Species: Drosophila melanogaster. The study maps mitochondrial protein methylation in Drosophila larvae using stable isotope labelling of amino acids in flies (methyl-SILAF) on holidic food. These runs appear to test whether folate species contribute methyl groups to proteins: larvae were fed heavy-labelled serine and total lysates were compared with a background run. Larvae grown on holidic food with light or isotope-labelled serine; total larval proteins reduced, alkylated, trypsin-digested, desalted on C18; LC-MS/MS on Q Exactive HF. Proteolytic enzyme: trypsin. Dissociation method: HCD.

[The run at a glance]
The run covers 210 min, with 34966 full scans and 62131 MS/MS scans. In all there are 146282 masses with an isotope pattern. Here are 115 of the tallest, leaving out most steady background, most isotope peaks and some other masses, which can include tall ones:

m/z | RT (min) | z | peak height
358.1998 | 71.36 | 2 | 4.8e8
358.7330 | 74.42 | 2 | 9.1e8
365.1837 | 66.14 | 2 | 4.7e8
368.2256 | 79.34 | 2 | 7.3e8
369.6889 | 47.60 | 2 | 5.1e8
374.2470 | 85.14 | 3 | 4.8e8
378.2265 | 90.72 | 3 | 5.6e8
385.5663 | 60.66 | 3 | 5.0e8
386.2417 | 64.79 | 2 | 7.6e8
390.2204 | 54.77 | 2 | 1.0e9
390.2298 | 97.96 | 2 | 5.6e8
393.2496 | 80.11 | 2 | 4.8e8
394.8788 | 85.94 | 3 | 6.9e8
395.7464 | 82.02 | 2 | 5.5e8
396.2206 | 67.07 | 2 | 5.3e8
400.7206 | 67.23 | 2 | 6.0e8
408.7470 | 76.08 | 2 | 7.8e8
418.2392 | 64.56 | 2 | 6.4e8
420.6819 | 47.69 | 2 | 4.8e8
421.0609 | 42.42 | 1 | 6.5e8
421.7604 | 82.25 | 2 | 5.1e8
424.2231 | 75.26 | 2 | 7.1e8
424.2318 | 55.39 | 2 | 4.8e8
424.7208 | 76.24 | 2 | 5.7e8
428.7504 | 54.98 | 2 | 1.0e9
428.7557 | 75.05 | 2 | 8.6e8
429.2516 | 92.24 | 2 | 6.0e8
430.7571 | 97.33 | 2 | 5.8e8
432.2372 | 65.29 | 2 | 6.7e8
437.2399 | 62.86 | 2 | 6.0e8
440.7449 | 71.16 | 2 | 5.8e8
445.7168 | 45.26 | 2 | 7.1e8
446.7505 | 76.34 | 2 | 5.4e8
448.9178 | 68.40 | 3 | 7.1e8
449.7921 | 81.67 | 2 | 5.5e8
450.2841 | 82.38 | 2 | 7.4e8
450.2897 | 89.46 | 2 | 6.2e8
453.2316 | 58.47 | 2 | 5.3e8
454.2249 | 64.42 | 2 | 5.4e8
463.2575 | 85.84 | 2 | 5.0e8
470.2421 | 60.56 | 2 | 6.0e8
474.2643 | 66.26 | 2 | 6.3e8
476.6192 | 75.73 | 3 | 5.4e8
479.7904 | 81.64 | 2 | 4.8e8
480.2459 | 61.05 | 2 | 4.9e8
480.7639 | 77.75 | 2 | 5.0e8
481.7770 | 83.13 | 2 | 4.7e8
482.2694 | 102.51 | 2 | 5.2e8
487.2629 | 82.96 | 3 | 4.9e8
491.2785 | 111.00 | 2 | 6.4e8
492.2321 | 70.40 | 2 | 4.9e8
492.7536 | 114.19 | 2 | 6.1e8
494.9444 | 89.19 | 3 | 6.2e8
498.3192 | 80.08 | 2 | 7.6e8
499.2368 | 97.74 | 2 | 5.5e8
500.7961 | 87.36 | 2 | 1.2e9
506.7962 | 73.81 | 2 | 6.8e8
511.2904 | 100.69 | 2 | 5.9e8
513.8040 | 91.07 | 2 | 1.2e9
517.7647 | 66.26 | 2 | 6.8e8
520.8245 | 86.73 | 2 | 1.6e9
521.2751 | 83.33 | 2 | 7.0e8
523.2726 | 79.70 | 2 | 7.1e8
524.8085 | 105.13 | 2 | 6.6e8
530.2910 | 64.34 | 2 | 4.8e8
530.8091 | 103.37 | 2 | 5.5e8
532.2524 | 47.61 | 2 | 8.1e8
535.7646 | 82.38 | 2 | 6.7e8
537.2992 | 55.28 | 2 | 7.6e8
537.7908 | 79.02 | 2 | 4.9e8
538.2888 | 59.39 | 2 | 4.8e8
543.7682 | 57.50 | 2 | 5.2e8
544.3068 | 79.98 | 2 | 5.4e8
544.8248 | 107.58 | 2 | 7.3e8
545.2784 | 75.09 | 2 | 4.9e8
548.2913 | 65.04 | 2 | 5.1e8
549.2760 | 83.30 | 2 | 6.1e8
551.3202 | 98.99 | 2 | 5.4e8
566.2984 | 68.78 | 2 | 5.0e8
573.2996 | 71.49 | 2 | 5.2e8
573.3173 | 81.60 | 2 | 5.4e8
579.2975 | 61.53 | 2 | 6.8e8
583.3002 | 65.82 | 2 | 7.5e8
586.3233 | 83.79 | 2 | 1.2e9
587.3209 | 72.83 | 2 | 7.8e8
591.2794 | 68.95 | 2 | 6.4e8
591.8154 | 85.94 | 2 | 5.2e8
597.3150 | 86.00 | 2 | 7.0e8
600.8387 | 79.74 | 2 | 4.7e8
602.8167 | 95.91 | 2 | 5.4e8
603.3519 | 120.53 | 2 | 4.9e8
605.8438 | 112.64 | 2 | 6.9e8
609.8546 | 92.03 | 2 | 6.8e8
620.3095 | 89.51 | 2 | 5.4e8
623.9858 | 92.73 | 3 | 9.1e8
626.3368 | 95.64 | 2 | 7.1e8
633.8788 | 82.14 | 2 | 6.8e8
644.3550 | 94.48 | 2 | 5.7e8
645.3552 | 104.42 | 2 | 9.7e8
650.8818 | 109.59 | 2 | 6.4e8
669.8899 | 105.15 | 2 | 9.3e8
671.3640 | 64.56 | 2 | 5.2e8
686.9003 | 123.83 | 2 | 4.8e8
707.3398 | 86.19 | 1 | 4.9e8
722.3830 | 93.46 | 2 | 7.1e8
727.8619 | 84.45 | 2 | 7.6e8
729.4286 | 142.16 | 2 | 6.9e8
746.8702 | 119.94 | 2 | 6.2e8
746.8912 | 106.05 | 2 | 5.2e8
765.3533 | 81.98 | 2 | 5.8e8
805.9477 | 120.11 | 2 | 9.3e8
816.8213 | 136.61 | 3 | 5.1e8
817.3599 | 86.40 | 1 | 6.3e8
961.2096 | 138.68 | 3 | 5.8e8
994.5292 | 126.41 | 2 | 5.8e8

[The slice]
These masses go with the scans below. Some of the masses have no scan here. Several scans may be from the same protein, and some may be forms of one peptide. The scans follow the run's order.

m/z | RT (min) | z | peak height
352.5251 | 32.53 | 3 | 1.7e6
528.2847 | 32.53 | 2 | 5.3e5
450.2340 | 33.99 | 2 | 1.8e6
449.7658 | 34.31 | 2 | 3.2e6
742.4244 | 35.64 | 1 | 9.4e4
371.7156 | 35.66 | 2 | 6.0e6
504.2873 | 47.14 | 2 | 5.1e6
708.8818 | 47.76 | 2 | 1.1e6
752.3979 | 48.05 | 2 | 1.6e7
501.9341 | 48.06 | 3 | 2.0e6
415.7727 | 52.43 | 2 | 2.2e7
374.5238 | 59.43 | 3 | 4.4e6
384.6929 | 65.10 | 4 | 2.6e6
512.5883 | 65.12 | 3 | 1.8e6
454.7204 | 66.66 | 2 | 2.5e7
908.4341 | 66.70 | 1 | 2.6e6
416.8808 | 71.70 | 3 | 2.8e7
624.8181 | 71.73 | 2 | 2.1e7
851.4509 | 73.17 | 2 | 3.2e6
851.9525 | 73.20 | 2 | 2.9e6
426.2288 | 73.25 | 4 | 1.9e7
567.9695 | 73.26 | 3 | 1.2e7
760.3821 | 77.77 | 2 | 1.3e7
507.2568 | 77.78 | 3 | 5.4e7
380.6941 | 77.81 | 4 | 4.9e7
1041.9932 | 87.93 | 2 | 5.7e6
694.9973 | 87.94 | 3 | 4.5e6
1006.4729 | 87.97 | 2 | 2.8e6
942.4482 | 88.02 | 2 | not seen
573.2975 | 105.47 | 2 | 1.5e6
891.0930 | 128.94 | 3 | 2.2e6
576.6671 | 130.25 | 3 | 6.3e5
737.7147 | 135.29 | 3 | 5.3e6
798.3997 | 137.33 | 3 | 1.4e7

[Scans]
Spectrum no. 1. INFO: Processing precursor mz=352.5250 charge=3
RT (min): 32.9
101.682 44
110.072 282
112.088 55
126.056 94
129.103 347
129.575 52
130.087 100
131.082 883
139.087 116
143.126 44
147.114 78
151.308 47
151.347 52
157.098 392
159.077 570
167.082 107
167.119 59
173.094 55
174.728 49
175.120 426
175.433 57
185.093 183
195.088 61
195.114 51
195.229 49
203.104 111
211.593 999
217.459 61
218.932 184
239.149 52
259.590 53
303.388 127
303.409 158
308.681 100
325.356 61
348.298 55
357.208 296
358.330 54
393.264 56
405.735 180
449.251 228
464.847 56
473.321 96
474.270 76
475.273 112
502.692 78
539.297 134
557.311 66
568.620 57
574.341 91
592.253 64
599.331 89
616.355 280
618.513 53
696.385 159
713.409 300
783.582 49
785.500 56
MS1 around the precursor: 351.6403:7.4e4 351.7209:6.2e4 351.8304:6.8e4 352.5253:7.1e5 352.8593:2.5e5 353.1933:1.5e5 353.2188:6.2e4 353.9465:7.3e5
Assigned peaks:
ion	m/z
y1+	175.120
y5+	616.355
y5++	308.681
y6+	713.409
y6++	357.208
y7++	405.735
y8++	449.251
b2+	159.077
y5-NH3+	599.331
y6-NH3+	696.385
a2+	131.082
internal PPSTR	539.297
immonium R-NH3	112.088
Peptide call: SASPPPSTRR [0.99]
Protein: Coiled-coil-helix-coiled-coil-helix domain containing 2, isoform A (Chchd2, Q9VX77)

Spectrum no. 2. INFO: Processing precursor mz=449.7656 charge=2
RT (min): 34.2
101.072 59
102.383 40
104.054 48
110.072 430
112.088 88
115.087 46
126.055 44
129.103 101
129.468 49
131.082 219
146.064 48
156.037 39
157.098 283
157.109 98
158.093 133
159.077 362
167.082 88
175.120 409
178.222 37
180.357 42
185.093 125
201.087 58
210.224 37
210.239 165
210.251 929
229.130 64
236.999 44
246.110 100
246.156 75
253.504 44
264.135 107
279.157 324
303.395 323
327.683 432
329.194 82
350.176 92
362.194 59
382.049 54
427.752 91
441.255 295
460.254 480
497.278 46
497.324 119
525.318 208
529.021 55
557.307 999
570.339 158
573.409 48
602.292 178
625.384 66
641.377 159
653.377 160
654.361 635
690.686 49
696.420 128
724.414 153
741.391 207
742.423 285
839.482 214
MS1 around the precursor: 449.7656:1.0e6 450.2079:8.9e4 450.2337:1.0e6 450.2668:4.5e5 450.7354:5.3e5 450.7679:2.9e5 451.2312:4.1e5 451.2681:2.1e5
Assigned peaks:
ion	m/z
y1+	175.120
y2+	246.156
y5+	570.339
y6+	641.377
y7+	742.423
b3+	329.194
b5+	525.318
b6+	653.377
b7+	724.414
y1-H2O+	157.109
y1-NH3+	158.093
y2-NH3+	229.130
a5+	497.324
a6+	625.384
a7+	696.420
p-NH3++	441.255
immonium Q	101.072
immonium R-NH3	112.088
Peptide call: RTAPVQAR [0.99]
Protein: Coiled-coil-helix-coiled-coil-helix domain containing 2, isoform A (Chchd2, Q9VX77)
Another precursor seems to contribute: SASPPPSTR, 2+, precursor 450.23. Ions: b2+ 159.077, b3+ 246.110, y4+ 460.254, y5+ 557.307, y6+ 654.361, y7+ 741.391

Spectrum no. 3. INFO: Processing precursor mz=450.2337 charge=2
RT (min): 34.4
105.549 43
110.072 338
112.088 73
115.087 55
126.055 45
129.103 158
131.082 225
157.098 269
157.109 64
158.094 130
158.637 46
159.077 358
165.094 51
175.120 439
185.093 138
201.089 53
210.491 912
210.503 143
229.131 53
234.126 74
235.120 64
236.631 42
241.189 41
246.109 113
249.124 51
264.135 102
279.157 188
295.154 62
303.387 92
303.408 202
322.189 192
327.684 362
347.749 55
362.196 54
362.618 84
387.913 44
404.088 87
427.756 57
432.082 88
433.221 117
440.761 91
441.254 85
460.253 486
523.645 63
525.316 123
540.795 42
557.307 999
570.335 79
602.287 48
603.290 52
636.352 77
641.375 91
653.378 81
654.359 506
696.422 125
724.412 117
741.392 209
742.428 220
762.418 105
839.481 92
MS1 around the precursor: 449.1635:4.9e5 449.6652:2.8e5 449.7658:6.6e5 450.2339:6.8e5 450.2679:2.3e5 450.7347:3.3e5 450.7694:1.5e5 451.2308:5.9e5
Compared with scan 1, the neutral mass is about 156.10 Da lighter. The peaks in common include that scan's b2+ and y1+. Shifted by that mass, divided by the ion's charge: scan 1's y5+ to 460.253 (y4+ here), y6+ to 557.307 (y5+ here), y6++ to 279.157 (y5++ here), y7++ to 327.684 (y6++ here).
Assigned peaks:
ion	m/z
y1+	175.120
y4+	460.253
y5+	557.307
y5++	279.157
y6+	654.359
y6++	327.684
y7+	741.392
b2+	159.077
b3+	246.109
y1-H2O+	157.109
y1-NH3+	158.094
y6-H2O+	636.352
y7-H2O++	362.196
a2+	131.082
internal SP-CO	157.098
internal SP	185.093
immonium R-NH3	112.088
Peptide call: SASPPPSTR [0.99]
Protein: Coiled-coil-helix-coiled-coil-helix domain containing 2, isoform A (Chchd2, Q9VX77)
Another precursor seems to contribute: RTAPVQAR, 2+, precursor 449.77. Ions: b5+ 525.316, y5+ 570.335, y6+ 641.375, b6+ 653.378, b7+ 724.412, y7+ 742.428

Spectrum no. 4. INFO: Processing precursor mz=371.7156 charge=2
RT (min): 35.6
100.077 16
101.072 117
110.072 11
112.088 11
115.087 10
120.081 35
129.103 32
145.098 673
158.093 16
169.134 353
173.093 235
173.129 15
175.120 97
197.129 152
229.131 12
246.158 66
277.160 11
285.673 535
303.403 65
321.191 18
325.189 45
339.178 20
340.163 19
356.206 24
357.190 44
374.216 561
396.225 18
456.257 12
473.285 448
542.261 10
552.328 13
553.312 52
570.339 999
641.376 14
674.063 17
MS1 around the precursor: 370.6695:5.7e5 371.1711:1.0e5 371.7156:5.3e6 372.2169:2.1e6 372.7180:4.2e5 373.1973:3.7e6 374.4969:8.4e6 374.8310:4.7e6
Compared with scan 2, the neutral mass is about 156.10 Da lighter. The peaks in common include scan 2's y1+, y2+, y5+ and y6+. Moved by the same mass: scan 2's b3+ to 173.093 (b2+ here).
Assigned peaks:
ion	m/z
y1+	175.120
y2+	246.158
y3+	374.216
y4+	473.285
y5+	570.339
y5++	285.673
y6+	641.376
y6++	321.191
b2+	173.093
y1-NH3+	158.093
y2-NH3+	229.131
y3-H2O+	356.206
y3-NH3+	357.190
y4-NH3+	456.257
y5-NH3+	553.312
y5-NH3++	277.160
a2+	145.098
internal PV-CO	169.134
internal PV	197.129
internal PVQ	325.189
internal APVQ	396.225
immonium Q	101.072
immonium R-NH3	112.088
Peptide call: TAPVQAR [0.99]
Protein: Coiled-coil-helix-coiled-coil-helix domain containing 2, isoform A (Chchd2, Q9VX77)

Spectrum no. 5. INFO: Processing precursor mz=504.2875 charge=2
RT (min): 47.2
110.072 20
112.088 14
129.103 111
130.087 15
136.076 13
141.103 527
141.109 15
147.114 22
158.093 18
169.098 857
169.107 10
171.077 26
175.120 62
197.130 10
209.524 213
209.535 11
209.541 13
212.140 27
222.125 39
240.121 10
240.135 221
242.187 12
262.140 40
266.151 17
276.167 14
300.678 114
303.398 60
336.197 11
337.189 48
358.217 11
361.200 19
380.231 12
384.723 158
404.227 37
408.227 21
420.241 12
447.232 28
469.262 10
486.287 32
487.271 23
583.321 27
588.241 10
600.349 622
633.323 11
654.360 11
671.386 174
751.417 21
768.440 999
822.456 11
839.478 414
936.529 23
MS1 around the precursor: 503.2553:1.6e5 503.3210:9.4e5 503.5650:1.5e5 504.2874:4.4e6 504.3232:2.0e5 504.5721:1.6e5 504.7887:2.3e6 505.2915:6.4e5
Assigned peaks:
ion	m/z
y1+	175.120
y2+	276.167
y3+	404.227
y5+	600.349
y5++	300.678
y6+	671.386
y6++	336.197
y7+	768.440
y7++	384.723
y8+	839.478
y8++	420.241
y9+	936.529
b2+	169.098
b3+	240.135
b4+	337.189
b5+	408.227
y1-NH3+	158.093
y5-NH3+	583.321
y6-NH3+	654.360
y7-NH3+	751.417
y8-NH3+	822.456
b3-H2O+	222.125
b6-H2O+	487.271
a2+	141.103
a3+	212.140
a5+	380.231
internal PV	197.130
internal PAP	266.151
immonium R-NH3	112.088
Peptide call: APAPAPVQTR [0.99]
Protein: Coiled-coil-helix-coiled-coil-helix domain containing 2, isoform A (Chchd2, Q9VX77)

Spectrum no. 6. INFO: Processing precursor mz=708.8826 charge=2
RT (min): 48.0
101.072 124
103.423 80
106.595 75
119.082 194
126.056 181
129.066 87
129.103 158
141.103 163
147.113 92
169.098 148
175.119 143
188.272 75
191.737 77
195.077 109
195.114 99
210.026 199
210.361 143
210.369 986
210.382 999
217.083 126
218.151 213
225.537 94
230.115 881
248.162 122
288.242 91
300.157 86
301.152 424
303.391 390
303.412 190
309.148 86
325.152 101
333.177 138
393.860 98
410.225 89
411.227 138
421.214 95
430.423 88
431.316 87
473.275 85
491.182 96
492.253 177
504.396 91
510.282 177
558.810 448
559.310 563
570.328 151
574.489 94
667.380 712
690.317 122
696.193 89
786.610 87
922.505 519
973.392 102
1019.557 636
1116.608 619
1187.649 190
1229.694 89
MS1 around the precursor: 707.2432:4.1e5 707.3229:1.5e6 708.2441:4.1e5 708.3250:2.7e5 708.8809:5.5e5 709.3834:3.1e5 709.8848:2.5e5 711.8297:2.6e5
Assigned peaks:
ion	m/z
y1+	147.113
y2+	248.162
y4+	473.275
y5+	570.328
y6+	667.380
y9+	922.505
y10+	1019.557
y10++	510.282
y11+	1116.608
y11++	558.810
y12+	1187.649
b2+	230.115
b3+	301.152
y1-H2O+	129.103
immonium Q	101.072
y11++ isotope	559.310
Peptide call: TQAPPPGTPPPQTK [0.99]
Protein: NADH dehydrogenase [ubiquinone] flavoprotein 1, mitochondrial (ND-51, Q9VMI3)

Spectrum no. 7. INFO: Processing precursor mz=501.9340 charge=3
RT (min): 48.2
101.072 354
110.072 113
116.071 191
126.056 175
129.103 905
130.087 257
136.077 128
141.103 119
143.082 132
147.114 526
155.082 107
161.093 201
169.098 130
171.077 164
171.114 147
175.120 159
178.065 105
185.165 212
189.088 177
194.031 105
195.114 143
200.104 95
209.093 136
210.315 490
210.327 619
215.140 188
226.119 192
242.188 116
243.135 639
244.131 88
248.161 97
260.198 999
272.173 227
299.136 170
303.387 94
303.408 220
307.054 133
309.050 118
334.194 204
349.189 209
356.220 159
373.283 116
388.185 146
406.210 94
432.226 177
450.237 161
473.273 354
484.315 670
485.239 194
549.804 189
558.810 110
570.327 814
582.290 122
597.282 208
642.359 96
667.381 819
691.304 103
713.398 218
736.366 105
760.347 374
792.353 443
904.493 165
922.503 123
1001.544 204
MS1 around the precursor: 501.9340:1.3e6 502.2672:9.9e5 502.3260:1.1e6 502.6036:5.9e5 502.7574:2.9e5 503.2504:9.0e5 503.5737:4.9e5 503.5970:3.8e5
Against scan 6, the neutral mass is about 87.03 Da heavier. The peaks in common include that scan's y1+, y2+, y4+, y5+, y6+, y9+ and y11++. Shifted by that mass: scan 6's b3+ to 388.185 (b4+ here).
Assigned peaks:
ion	m/z
y1+	147.114
y2+	248.161
y4+	473.273
y5+	570.327
y6+	667.381
y6++	334.194
y9+	922.503
y11++	558.810
b2+	189.088
b4+	388.185
b5+	485.239
b6+	582.290
b8+	736.366
y1-H2O+	129.103
y1-NH3+	130.087
y2-NH3++	116.071
y9-H2O+	904.493
y10-H2O+	1001.544
y11-H2O++	549.804
b2-H2O+	171.077
b3-H2O+	299.136
a2+	161.093
internal PPPG	349.189
internal PPPGT	450.237
immonium Q	101.072
Peptide call: STQAPPPGTPPPQTK [0.99]
Protein: NADH dehydrogenase [ubiquinone] flavoprotein 1, mitochondrial (ND-51, Q9VMI3)

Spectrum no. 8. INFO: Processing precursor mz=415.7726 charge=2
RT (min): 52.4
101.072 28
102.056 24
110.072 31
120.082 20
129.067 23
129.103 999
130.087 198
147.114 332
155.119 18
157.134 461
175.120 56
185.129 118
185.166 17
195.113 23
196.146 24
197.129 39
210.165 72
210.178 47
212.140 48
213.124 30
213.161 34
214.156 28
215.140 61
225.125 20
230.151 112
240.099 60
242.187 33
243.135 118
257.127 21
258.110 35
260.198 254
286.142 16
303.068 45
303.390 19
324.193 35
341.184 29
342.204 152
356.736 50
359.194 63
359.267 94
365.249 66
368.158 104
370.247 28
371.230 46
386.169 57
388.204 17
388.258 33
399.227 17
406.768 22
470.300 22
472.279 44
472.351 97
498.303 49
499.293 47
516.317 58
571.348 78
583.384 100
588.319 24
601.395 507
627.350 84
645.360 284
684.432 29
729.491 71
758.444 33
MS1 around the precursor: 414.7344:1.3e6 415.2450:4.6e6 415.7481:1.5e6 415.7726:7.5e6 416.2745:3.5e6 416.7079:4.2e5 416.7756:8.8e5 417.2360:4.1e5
Assigned peaks:
ion	m/z
y1+	147.114
y2+	260.198
y3+	359.267
y4+	472.351
y5+	601.395
y6+	729.491
y6++	365.249
b2+	230.151
b3+	359.194
b4+	472.279
b5+	571.348
b6+	684.432
y1-H2O+	129.103
y1-NH3+	130.087
y2-H2O+	242.187
y5-H2O+	583.384
y6-NH3++	356.736
b2-H2O+	212.140
b2-NH3+	213.124
b3-H2O+	341.184
p-H2O++	406.768
internal EIV-H2O	324.193
internal EIV	342.204
internal KEI	371.230
internal KEIV	470.300
immonium E	102.056
Peptide call: TKEIVLK [0.99]
Protein: NADH dehydrogenase [ubiquinone] flavoprotein 1, mitochondrial (ND-51, Q9VMI3)

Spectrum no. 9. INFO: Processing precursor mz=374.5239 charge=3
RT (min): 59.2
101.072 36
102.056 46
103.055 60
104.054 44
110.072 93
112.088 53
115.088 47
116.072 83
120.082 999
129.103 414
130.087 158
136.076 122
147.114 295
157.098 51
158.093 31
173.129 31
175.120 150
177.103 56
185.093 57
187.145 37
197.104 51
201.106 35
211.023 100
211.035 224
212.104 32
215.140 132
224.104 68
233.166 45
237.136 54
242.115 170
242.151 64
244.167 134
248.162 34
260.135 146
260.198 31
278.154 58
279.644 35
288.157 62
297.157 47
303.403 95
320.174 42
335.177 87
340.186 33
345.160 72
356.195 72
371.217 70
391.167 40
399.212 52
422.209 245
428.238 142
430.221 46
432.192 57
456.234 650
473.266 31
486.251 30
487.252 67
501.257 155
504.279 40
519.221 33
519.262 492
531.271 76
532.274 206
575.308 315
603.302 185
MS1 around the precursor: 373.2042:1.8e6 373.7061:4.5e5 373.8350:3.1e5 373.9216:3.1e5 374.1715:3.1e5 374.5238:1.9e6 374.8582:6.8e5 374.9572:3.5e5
Assigned peaks:
ion	m/z
y1+	147.114
y2+	278.154
y3+	335.177
y4+	422.209
y5+	519.262
y5++	260.135
b5+	399.212
b6+	456.234
b7+	603.302
y1-H2O+	129.103
y1-NH3+	130.087
b2-NH3+	197.104
a5+	371.217
a6+	428.238
a7+	575.308
internal PS-CO	157.098
internal PS	185.093
internal PSG-H2O	224.104
internal PSG	242.115
immonium M	104.054
immonium R-NH3	112.088
immonium F	120.082
Peptide call: GRGGAGFPSGMK [0.99]
Protein: NADH dehydrogenase [ubiquinone] flavoprotein 1, mitochondrial (ND-51, Q9VMI3)

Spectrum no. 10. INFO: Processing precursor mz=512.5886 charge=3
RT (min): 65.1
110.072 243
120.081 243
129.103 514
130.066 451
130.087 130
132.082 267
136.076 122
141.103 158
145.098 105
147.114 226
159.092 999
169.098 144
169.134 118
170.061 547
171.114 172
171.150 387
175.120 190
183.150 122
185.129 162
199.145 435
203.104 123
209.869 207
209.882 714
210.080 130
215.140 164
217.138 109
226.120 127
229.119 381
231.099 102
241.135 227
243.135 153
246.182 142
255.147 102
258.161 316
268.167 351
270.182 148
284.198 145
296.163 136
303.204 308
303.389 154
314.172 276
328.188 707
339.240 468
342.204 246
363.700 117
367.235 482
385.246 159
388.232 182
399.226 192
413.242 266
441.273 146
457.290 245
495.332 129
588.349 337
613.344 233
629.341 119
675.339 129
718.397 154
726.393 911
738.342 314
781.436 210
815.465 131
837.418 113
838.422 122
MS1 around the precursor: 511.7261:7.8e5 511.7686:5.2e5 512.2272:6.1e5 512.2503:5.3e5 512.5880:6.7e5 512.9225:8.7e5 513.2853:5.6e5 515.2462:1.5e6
Assigned peaks:
ion	m/z
y1+	147.114
y4+	457.290
y6+	629.341
y7+	726.393
y7++	363.700
y12++	675.339
y1-H2O+	129.103
y1-NH3+	130.087
immonium F	120.081
immonium W	159.092
Peptide call: WSFM(+15.99)NKPGDGRPK [0.90]
Protein: NADH dehydrogenase [ubiquinone] flavoprotein 1, mitochondrial (ND-51, Q9VMI3)

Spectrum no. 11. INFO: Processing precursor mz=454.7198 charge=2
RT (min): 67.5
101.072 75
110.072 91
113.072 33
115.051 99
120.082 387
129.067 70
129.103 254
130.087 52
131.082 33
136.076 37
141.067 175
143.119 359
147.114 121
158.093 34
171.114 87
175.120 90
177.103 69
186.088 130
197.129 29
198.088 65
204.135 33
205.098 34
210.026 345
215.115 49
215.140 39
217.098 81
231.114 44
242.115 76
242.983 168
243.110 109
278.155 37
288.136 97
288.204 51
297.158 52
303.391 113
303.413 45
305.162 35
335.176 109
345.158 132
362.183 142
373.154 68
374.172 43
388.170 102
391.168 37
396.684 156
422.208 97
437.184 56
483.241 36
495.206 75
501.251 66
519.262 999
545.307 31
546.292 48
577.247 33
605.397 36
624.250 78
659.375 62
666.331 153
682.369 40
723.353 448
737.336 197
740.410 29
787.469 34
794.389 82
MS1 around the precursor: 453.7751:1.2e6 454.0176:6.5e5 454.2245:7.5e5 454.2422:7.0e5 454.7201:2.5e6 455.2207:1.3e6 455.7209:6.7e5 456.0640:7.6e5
Relative to scan 9, the neutral mass is about 213.12 Da lighter. The peaks in common include that scan's y1+, y2+, y3+, y4+ and y5+. Moved by the same mass: that scan's b5+ to 186.088 (b3+ here), b6+ to 243.110 (b4+ here).
Assigned peaks:
ion	m/z
y1+	147.114
y2+	278.155
y3+	335.176
y4+	422.208
y5+	519.262
y6+	666.331
y7+	723.353
y7++	362.183
y8+	794.389
b2+	115.051
b3+	186.088
b4+	243.110
y1-H2O+	129.103
y1-NH3+	130.087
y5-H2O+	501.251
a3+	158.093
a4+	215.115
internal GA-CO	101.072
internal GA	129.067
internal GF-CO	177.103
internal GF	205.098
internal PSG	242.115
internal PSGM	373.154
immonium F	120.082
Peptide call: GGAGFPSGMK [0.99]
Protein: NADH dehydrogenase [ubiquinone] flavoprotein 1, mitochondrial (ND-51, Q9VMI3)

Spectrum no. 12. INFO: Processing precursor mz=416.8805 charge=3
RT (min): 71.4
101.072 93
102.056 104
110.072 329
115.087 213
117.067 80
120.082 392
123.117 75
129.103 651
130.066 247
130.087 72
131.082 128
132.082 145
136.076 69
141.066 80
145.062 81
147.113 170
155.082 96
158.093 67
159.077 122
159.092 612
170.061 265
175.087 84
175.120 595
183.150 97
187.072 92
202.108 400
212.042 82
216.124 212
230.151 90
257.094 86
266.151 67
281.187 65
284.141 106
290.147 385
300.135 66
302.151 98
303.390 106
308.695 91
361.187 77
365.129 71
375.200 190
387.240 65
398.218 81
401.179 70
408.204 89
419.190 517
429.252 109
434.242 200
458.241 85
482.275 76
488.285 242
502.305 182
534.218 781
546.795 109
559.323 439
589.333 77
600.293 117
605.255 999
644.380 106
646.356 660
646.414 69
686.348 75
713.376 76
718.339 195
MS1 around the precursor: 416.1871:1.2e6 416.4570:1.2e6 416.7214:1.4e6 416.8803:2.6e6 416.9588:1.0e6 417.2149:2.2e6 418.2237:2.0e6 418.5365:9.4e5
Assigned peaks:
ion	m/z
y1+	175.120
y2+	290.147
y3+	419.190
y4+	534.218
y5+	605.255
y6+	718.339
y7++	408.204
b2+	230.151
b4+	434.242
b5++	266.151
b6+	644.380
y1-NH3+	158.093
y3-H2O+	401.179
internal FGP	302.151
immonium E	102.056
immonium F	120.082
Peptide call: TKFGPLADEDR [0.99]
Protein: NADH dehydrogenase [ubiquinone] flavoprotein 1, mitochondrial (ND-51, Q9VMI3)

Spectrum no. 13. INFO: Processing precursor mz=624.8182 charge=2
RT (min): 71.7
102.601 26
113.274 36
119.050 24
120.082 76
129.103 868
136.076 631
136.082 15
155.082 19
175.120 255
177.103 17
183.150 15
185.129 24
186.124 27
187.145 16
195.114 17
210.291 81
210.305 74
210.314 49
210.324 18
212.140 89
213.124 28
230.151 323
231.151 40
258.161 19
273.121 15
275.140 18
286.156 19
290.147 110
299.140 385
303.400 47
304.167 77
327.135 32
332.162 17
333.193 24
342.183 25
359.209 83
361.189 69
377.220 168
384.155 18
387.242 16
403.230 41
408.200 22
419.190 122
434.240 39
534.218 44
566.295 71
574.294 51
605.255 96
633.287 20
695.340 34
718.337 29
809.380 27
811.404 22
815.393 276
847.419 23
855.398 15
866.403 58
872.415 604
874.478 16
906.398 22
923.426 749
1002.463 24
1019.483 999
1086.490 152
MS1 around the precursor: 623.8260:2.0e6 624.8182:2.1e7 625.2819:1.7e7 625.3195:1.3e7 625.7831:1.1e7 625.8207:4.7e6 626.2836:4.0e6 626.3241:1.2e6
The same neutral mass as scan 12, at another charge and at about the same time. Shared peaks include that scan's b4+, y1+, y2+, y3+, y4+, y5+, y6+ and y7++.
Assigned peaks:
ion	m/z
y1+	175.120
y2+	290.147
y3+	419.190
y4+	534.218
y5+	605.255
y6+	718.337
y7+	815.393
y7++	408.200
y8+	872.415
y9+	1019.483
y10++	574.294
b2+	230.151
b3+	377.220
b4+	434.240
y2-NH3+	273.121
y9-NH3+	1002.463
b2-H2O+	212.140
b2-NH3+	213.124
b3-H2O+	359.209
internal GP	155.082
internal LA	185.129
internal KFG	333.193
immonium F	120.082
Peptide call: TKFGPLADEDR [0.99]
Protein: NADH dehydrogenase [ubiquinone] flavoprotein 1, mitochondrial (ND-51, Q9VMI3)
Another precursor seems to contribute: YYGGNEYIDR, 2+, precursor 625.28. Ions: b2+ 327.135, b3+ 384.155, y3+ 403.230, y4+ 566.295, y5+ 695.340, y6+ 809.380, y7+ 866.403, y8+ 923.426, y9+ 1086.490

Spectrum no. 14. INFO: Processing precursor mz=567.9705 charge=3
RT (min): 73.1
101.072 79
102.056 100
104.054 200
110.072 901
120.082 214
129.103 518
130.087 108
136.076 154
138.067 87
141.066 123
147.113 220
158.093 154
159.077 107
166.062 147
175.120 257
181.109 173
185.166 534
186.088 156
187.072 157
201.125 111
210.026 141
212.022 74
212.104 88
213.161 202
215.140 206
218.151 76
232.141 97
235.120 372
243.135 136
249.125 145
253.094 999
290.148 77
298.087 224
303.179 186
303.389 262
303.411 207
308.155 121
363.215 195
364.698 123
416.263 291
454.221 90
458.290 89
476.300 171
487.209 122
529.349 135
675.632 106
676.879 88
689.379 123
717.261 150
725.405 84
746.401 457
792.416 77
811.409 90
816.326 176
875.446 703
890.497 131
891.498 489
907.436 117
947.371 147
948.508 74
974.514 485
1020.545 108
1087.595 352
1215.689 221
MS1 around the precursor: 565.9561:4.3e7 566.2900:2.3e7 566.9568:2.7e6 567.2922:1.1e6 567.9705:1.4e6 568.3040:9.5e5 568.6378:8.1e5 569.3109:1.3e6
Assigned peaks:
ion	m/z
y1+	175.120
y2+	232.141
y3+	303.179
y4+	416.263
y5+	529.349
y6+	689.379
y7+	746.401
y8+	875.446
y9+	974.514
y10+	1087.595
y11+	1215.689
y12++	676.879
y13++	725.405
b2+	253.094
b4+	487.209
b5++	308.155
b6++	364.698
y1-NH3+	158.093
internal EG-CO	159.077
internal LV-CO	185.166
internal EG	187.072
internal LV	213.161
internal PH	235.120
internal PHK	363.215
internal PHKL	476.300
immonium E	102.056
immonium H	110.072
Peptide call: HDPHKLVEGC(+57.02)LIAGR [0.99]
Protein: NADH dehydrogenase [ubiquinone] flavoprotein 1, mitochondrial (ND-51, Q9VMI3)

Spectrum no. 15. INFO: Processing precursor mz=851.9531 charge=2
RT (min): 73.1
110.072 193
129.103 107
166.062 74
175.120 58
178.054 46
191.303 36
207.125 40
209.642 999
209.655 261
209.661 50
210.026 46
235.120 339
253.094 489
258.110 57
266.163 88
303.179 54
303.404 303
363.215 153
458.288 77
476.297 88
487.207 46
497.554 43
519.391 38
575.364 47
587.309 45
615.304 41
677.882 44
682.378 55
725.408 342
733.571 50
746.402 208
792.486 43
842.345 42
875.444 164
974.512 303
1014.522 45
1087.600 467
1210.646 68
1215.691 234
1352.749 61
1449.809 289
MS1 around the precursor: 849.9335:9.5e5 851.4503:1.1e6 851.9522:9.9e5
Assigned peaks:
ion	m/z
y1+	175.120
y3+	303.179
y7+	746.402
y8+	875.444
y9+	974.512
y10+	1087.600
y11+	1215.691
y12+	1352.749
y13+	1449.809
y13++	725.408
b2+	253.094
b4+	487.207
b5+	615.304
a5+	587.309
internal PH-CO	207.125
internal PH	235.120
internal HK	266.163
internal PHK	363.215
internal PHKL	476.297
immonium H	110.072
Peptide call: HDPHKLVEGC(+57.02)LIAGR picked at isotope +1 [0.99]
Protein: NADH dehydrogenase [ubiquinone] flavoprotein 1, mitochondrial (ND-51, Q9VMI3)

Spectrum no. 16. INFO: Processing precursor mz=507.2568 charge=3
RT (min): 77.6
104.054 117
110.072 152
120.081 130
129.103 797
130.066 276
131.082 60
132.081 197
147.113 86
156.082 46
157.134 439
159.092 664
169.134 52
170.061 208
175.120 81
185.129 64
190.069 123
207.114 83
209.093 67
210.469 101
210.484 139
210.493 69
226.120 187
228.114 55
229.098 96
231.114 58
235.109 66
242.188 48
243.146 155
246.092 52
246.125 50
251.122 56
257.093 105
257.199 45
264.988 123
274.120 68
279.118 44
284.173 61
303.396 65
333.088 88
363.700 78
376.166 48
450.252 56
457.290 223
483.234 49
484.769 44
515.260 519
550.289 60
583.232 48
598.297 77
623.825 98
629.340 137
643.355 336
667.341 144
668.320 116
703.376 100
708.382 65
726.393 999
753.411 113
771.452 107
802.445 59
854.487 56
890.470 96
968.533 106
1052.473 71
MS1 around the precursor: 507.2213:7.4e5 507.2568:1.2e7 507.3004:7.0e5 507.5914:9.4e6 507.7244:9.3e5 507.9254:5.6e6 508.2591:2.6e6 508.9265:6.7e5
Against scan 10, the neutral mass is about 16.00 Da lighter. Shared peaks include scan 10's y1+, y4+, y6+, y7+ and y7++. Moved by the same mass, divided by the ion's charge: that scan's y12++ to 667.341.
Assigned peaks:
ion	m/z
y1+	147.113
y4+	457.290
y6+	629.340
y7+	726.393
y7++	363.700
y8+	854.487
y9+	968.533
y9++	484.769
y10++	550.289
y11++	623.825
y12++	667.341
b2+	274.120
y1-H2O+	129.103
y7-H2O+	708.382
a2+	246.125
internal PGDGR	483.234
immonium M	104.054
immonium F	120.081
immonium W	159.092
Peptide call: WSFMNKPGDGRPK [0.99]
Protein: NADH dehydrogenase [ubiquinone] flavoprotein 1, mitochondrial (ND-51, Q9VMI3)

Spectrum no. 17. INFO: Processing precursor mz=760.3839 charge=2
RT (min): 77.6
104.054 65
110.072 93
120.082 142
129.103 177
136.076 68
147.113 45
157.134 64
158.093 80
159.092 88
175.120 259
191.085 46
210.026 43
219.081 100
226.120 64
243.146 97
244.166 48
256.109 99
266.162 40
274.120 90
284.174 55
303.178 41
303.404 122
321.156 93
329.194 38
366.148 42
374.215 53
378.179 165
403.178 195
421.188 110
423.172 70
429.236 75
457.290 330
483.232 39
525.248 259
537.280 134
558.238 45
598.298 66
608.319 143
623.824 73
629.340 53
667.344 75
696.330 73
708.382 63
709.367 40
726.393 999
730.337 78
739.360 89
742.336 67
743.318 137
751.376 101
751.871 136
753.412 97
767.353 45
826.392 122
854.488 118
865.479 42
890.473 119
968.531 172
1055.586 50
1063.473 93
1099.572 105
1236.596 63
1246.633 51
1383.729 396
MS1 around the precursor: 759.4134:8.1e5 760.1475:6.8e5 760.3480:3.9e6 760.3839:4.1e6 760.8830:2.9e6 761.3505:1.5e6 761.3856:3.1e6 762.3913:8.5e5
The same neutral mass as scan 16, at another charge and at about the same time. The peaks in common include that scan's y1+, y4+, y6+, y7+, y8+, y9+, y11++ and y12++.
Assigned peaks:
ion	m/z
y1+	147.113
y2+	244.166
y4+	457.290
y6+	629.340
y7+	726.393
y8+	854.488
y9+	968.531
y10+	1099.572
y11+	1246.633
y11++	623.824
y12++	667.344
b2+	274.120
b3+	421.188
b9+	1063.473
y1-H2O+	129.103
y7-H2O+	708.382
y7-NH3+	709.367
b2-H2O+	256.109
b3-H2O+	403.178
p-H2O++	751.376
p-NH3++	751.871
internal NK	243.146
internal SFM	366.148
internal PGDGR	483.232
immonium M	104.054
immonium F	120.082
immonium W	159.092
Peptide call: WSFMNKPGDGRPK [0.99]
Protein: NADH dehydrogenase [ubiquinone] flavoprotein 1, mitochondrial (ND-51, Q9VMI3)

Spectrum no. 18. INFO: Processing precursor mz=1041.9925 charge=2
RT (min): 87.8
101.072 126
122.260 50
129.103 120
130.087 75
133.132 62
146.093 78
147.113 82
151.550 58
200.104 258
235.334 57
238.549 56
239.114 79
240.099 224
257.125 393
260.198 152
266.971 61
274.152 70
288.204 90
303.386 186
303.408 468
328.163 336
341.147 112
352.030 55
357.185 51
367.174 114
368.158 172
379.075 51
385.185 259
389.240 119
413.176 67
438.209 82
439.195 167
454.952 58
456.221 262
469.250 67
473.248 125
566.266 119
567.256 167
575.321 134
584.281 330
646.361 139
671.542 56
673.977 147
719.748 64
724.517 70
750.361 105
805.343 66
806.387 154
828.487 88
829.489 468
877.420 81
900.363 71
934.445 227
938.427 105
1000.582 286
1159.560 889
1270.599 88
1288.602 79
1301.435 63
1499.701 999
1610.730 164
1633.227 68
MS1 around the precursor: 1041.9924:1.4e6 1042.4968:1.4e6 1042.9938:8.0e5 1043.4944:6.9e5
Assigned peaks:
ion	m/z
y1+	147.113
y2+	260.198
y3+	389.240
y4+	575.321
y5+	646.361
y6+	806.387
y7+	877.420
y8+	934.445
y10+	1159.560
y11+	1288.602
y13+	1499.701
b2+	200.104
b3+	328.163
b4+	456.221
b5+	584.281
y1-H2O+	129.103
y1-NH3+	130.087
y11-H2O+	1270.599
y14-NH3+	1610.730
b4-H2O+	438.209
b4-NH3+	439.195
b5-H2O+	566.266
b5-NH3+	567.256
internal QQ	257.125
internal PNE	341.147
internal QQQ	385.185
immonium Q	101.072
Peptide call: AQQQQPNEPQGAC(+57.02)AWELK [0.99]
Protein: Coiled-coil-helix-coiled-coil-helix domain containing 2, isoform A (Chchd2, Q9VX77)

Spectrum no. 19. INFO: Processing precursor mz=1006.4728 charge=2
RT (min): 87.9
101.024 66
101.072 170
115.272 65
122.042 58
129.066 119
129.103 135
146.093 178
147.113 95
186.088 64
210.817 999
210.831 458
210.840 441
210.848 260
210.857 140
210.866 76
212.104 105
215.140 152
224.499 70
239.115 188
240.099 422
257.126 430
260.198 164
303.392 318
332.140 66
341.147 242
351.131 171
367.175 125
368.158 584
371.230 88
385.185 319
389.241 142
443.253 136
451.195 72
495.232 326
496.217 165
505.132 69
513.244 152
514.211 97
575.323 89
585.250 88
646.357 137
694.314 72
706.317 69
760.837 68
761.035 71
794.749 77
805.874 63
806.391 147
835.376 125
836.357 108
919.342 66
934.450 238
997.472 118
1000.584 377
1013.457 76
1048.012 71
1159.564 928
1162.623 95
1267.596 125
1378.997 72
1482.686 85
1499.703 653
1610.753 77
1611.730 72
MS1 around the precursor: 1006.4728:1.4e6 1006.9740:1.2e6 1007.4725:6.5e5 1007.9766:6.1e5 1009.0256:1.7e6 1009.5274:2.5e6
Relative to scan 18, this peptide measures about 71.04 Da lighter. The peaks in common include that scan's y2+, y3+, y4+, y5+, y6+, y8+, y10+ and y13+. Moved by the same mass: scan 18's b3+ to 257.126 (b2+ here), b4+ to 385.185 (b3+ here), b5+ to 513.244 (b4+ here).
Assigned peaks:
ion	m/z
y1+	147.113
y2+	260.198
y3+	389.241
y4+	575.323
y5+	646.357
y6+	806.391
y8+	934.450
y10+	1159.564
y13+	1499.703
b2+	257.126
b3+	385.185
b4+	513.244
y1-H2O+	129.103
y3-H2O+	371.230
y13-NH3+	1482.686
y14-NH3++	805.874
b2-H2O+	239.115
b2-NH3+	240.099
b3-H2O+	367.175
b3-NH3+	368.158
b4-H2O+	495.232
b4-NH3+	496.217
b7-H2O+	835.376
b7-NH3+	836.357
a1+	101.072
p-H2O++	997.472
internal GA	129.066
internal QG	186.088
internal PN	212.104
internal PNE	341.147
internal PQGAC(+57.02)	514.211
internal PQGAC(+57.02)A	585.250
Peptide call: QQQQPNEPQGAC(+57.02)AWELK [0.99]
Protein: Coiled-coil-helix-coiled-coil-helix domain containing 2, isoform A (Chchd2, Q9VX77)

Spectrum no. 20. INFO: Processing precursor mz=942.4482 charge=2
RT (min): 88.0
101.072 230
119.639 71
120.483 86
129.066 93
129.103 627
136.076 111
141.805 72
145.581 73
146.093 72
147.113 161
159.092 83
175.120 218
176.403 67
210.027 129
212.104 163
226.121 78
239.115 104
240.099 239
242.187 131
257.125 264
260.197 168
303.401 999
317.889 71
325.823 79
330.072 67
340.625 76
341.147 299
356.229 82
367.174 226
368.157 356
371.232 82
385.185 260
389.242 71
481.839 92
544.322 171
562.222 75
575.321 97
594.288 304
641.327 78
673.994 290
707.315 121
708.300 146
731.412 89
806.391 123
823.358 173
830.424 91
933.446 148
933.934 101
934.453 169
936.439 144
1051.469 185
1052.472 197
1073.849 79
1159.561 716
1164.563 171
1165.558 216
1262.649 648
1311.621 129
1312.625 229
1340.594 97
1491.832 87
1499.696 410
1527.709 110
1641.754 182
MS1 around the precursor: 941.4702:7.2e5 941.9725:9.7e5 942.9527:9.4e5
Relative to scan 19, the neutral mass is about 128.05 Da lighter. Recurring here: that scan's y1+, y2+, y3+, y4+, y6+, y8+, y10+ and y13+.
Assigned peaks:
ion	m/z
y1+	147.113
y2+	260.197
y3+	389.242
y4+	575.321
y6+	806.391
y8+	934.453
y10+	1159.561
y13+	1499.696
b2+	257.125
b3+	385.185
y1-H2O+	129.103
y2-H2O+	242.187
y3-H2O+	371.232
b2-H2O+	239.115
b2-NH3+	240.099
b3-H2O+	367.174
b3-NH3+	368.157
b6-H2O+	707.315
b6-NH3+	708.300
a1+	101.072
p-NH3++	933.934
internal PNE	341.147
immonium W	159.092
Peptide call: QQQPNEPQGAC(+57.02)AWELK [0.99]
Protein: Coiled-coil-helix-coiled-coil-helix domain containing 2, isoform A (Chchd2, Q9VX77)

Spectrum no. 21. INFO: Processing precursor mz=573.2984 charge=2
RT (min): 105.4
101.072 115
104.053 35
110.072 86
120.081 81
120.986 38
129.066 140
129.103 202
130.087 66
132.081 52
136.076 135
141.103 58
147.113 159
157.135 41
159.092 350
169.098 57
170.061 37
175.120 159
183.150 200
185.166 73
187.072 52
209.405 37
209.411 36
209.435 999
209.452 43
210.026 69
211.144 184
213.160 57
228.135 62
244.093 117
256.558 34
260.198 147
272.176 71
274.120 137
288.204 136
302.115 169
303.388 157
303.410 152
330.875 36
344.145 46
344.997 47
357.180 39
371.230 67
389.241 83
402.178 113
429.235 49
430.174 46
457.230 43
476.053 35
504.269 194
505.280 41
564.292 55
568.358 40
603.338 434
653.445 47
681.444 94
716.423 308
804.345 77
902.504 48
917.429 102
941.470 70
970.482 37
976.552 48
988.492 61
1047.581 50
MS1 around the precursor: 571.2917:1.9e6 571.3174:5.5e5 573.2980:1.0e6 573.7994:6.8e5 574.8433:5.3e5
Assigned peaks:
ion	m/z
y1+	147.113
y2+	260.198
y3+	389.241
y4+	504.269
y5+	603.338
y6+	716.423
y7+	902.504
b2+	129.066
b3+	244.093
b4+	430.174
y1-H2O+	129.103
y1-NH3+	130.087
y3-H2O+	371.230
a2+	101.072
a4+	402.178
p-H2O++	564.292
internal VN(+0.98)E	344.145
internal IVN(+0.98)E	457.230
immonium W	159.092
Peptide call: GADWIVN(+0.98)EIK [0.99]
Protein: NADH dehydrogenase [ubiquinone] flavoprotein 1, mitochondrial (ND-51, Q9VMI3)

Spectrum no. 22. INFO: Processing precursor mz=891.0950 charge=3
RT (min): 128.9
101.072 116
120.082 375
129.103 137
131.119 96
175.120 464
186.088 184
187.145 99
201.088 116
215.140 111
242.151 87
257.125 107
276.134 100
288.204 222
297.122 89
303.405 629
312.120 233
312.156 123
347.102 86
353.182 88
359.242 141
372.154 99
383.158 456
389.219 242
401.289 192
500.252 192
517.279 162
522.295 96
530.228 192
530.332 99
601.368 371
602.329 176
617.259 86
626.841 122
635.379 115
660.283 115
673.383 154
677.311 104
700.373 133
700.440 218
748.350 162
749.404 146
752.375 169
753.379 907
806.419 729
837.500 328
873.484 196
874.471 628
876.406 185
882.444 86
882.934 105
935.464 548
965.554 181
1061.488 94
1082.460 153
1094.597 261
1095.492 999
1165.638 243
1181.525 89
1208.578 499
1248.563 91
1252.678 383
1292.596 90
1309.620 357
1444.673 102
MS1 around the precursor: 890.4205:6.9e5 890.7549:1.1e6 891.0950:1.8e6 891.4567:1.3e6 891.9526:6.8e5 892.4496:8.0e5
Assigned peaks:
ion	m/z
y1+	175.120
y2+	288.204
y3+	359.242
y5+	602.329
y6+	749.404
y7+	806.419
y8+	935.464
y9+	1095.492
y10+	1208.578
y11+	1309.620
b2+	276.134
b3+	389.219
b4+	517.279
b5+	677.311
b6+	748.350
b7+	876.406
b9+	1061.488
y11-NH3+	1292.596
b4-NH3+	500.252
b5-NH3+	660.283
a1+	101.072
internal QG	186.088
internal LT-CO	187.145
internal EA	201.088
internal LT	215.140
internal IQ	242.151
internal AQG	257.125
internal C(+57.02)EG	347.102
internal GQAD	372.154
immonium F	120.082
Peptide call: QFIQC(+57.02)AQGQADLTLC(+57.02)EGFNEALR picked at isotope +2 [0.99]
Protein: Coiled-coil-helix-coiled-coil-helix domain containing 2, isoform A (Chchd2, Q9VX77)

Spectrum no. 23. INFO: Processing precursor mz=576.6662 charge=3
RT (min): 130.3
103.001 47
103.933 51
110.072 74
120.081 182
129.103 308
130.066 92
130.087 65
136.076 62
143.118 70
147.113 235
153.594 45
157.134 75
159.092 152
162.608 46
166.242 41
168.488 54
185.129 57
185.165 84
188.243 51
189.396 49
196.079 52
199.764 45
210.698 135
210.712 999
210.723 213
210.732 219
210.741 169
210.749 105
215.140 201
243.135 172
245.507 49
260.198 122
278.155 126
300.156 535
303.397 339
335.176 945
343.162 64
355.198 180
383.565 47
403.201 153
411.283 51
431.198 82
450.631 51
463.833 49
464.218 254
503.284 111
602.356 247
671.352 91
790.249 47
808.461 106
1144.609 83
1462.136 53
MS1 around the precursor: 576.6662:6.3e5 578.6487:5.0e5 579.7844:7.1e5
Assigned peaks:
ion	m/z
y1+	147.113
y2+	260.198
y4+	503.284
y5+	602.356
y10+	1144.609
b2+	243.135
y1-H2O+	129.103
y1-NH3+	130.087
b8-H2O+	808.461
a2+	215.140
immonium W	159.092
Peptide call: EIVLKGADWIVNEIK picked at isotope +1 [0.90]
Protein: NADH dehydrogenase [ubiquinone] flavoprotein 1, mitochondrial (ND-51, Q9VMI3)

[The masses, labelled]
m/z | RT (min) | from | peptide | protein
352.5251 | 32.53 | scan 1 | SASPPPSTRR | Chchd2
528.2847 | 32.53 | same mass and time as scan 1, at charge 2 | SASPPPSTRR | Chchd2
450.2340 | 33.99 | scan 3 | SASPPPSTR | Chchd2
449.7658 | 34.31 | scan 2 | RTAPVQAR | Chchd2
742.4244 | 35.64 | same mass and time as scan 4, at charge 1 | TAPVQAR | Chchd2
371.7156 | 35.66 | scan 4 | TAPVQAR | Chchd2
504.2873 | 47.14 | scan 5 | APAPAPVQTR | Chchd2
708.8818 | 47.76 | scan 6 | TQAPPPGTPPPQTK | ND-51
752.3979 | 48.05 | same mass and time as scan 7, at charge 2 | STQAPPPGTPPPQTK | ND-51
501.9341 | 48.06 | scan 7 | STQAPPPGTPPPQTK | ND-51
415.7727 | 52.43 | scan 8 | TKEIVLK | ND-51
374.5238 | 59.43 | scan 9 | GRGGAGFPSGMK | ND-51
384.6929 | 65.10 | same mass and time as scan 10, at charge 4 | WSFM(+15.99)NKPGDGRPK | ND-51
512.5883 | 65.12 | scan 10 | WSFM(+15.99)NKPGDGRPK | ND-51
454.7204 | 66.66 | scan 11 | GGAGFPSGMK | ND-51
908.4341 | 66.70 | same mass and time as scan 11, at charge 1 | GGAGFPSGMK | ND-51
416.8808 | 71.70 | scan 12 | TKFGPLADEDR | ND-51
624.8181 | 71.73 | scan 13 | TKFGPLADEDR | ND-51
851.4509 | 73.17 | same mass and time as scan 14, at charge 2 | HDPHKLVEGC(+57.02)LIAGR | ND-51
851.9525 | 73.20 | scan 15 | HDPHKLVEGC(+57.02)LIAGR picked at isotope +1 | ND-51
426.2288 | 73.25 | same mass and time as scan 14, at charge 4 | HDPHKLVEGC(+57.02)LIAGR | ND-51
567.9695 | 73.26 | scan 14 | HDPHKLVEGC(+57.02)LIAGR | ND-51
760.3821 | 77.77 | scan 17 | WSFMNKPGDGRPK | ND-51
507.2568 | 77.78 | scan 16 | WSFMNKPGDGRPK | ND-51
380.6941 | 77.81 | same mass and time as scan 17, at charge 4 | WSFMNKPGDGRPK | ND-51
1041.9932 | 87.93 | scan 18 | AQQQQPNEPQGAC(+57.02)AWELK | Chchd2
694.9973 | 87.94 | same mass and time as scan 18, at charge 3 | AQQQQPNEPQGAC(+57.02)AWELK | Chchd2
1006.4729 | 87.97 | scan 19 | QQQQPNEPQGAC(+57.02)AWELK | Chchd2
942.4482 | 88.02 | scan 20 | QQQPNEPQGAC(+57.02)AWELK | Chchd2
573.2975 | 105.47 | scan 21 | GADWIVN(+0.98)EIK | ND-51
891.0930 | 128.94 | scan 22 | QFIQC(+57.02)AQGQADLTLC(+57.02)EGFNEALR picked at isotope +2 | Chchd2
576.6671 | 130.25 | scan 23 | EIVLKGADWIVNEIK picked at isotope +1 | ND-51
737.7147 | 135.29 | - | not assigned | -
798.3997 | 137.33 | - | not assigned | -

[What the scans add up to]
- Scans 1, 2, 3, 4, 5, 18, 19, 20 and 22: 9 peptides of Coiled-coil-helix-coiled-coil-helix domain containing 2, isoform A (Chchd2, Q9VX77). These scans cover residues 7-23, 26-35 and 121-161 of its 170 residues.
- Scans 6, 7, 8, 9, 10, 11, 12, 13, 14, 15, 16, 17, 21 and 23: 10 peptides of NADH dehydrogenase [ubiquinone] flavoprotein 1, mitochondrial (ND-51, Q9VMI3). These scans cover residues 30-55, 80-96, 102-126 and 148-162 of its 474 residues.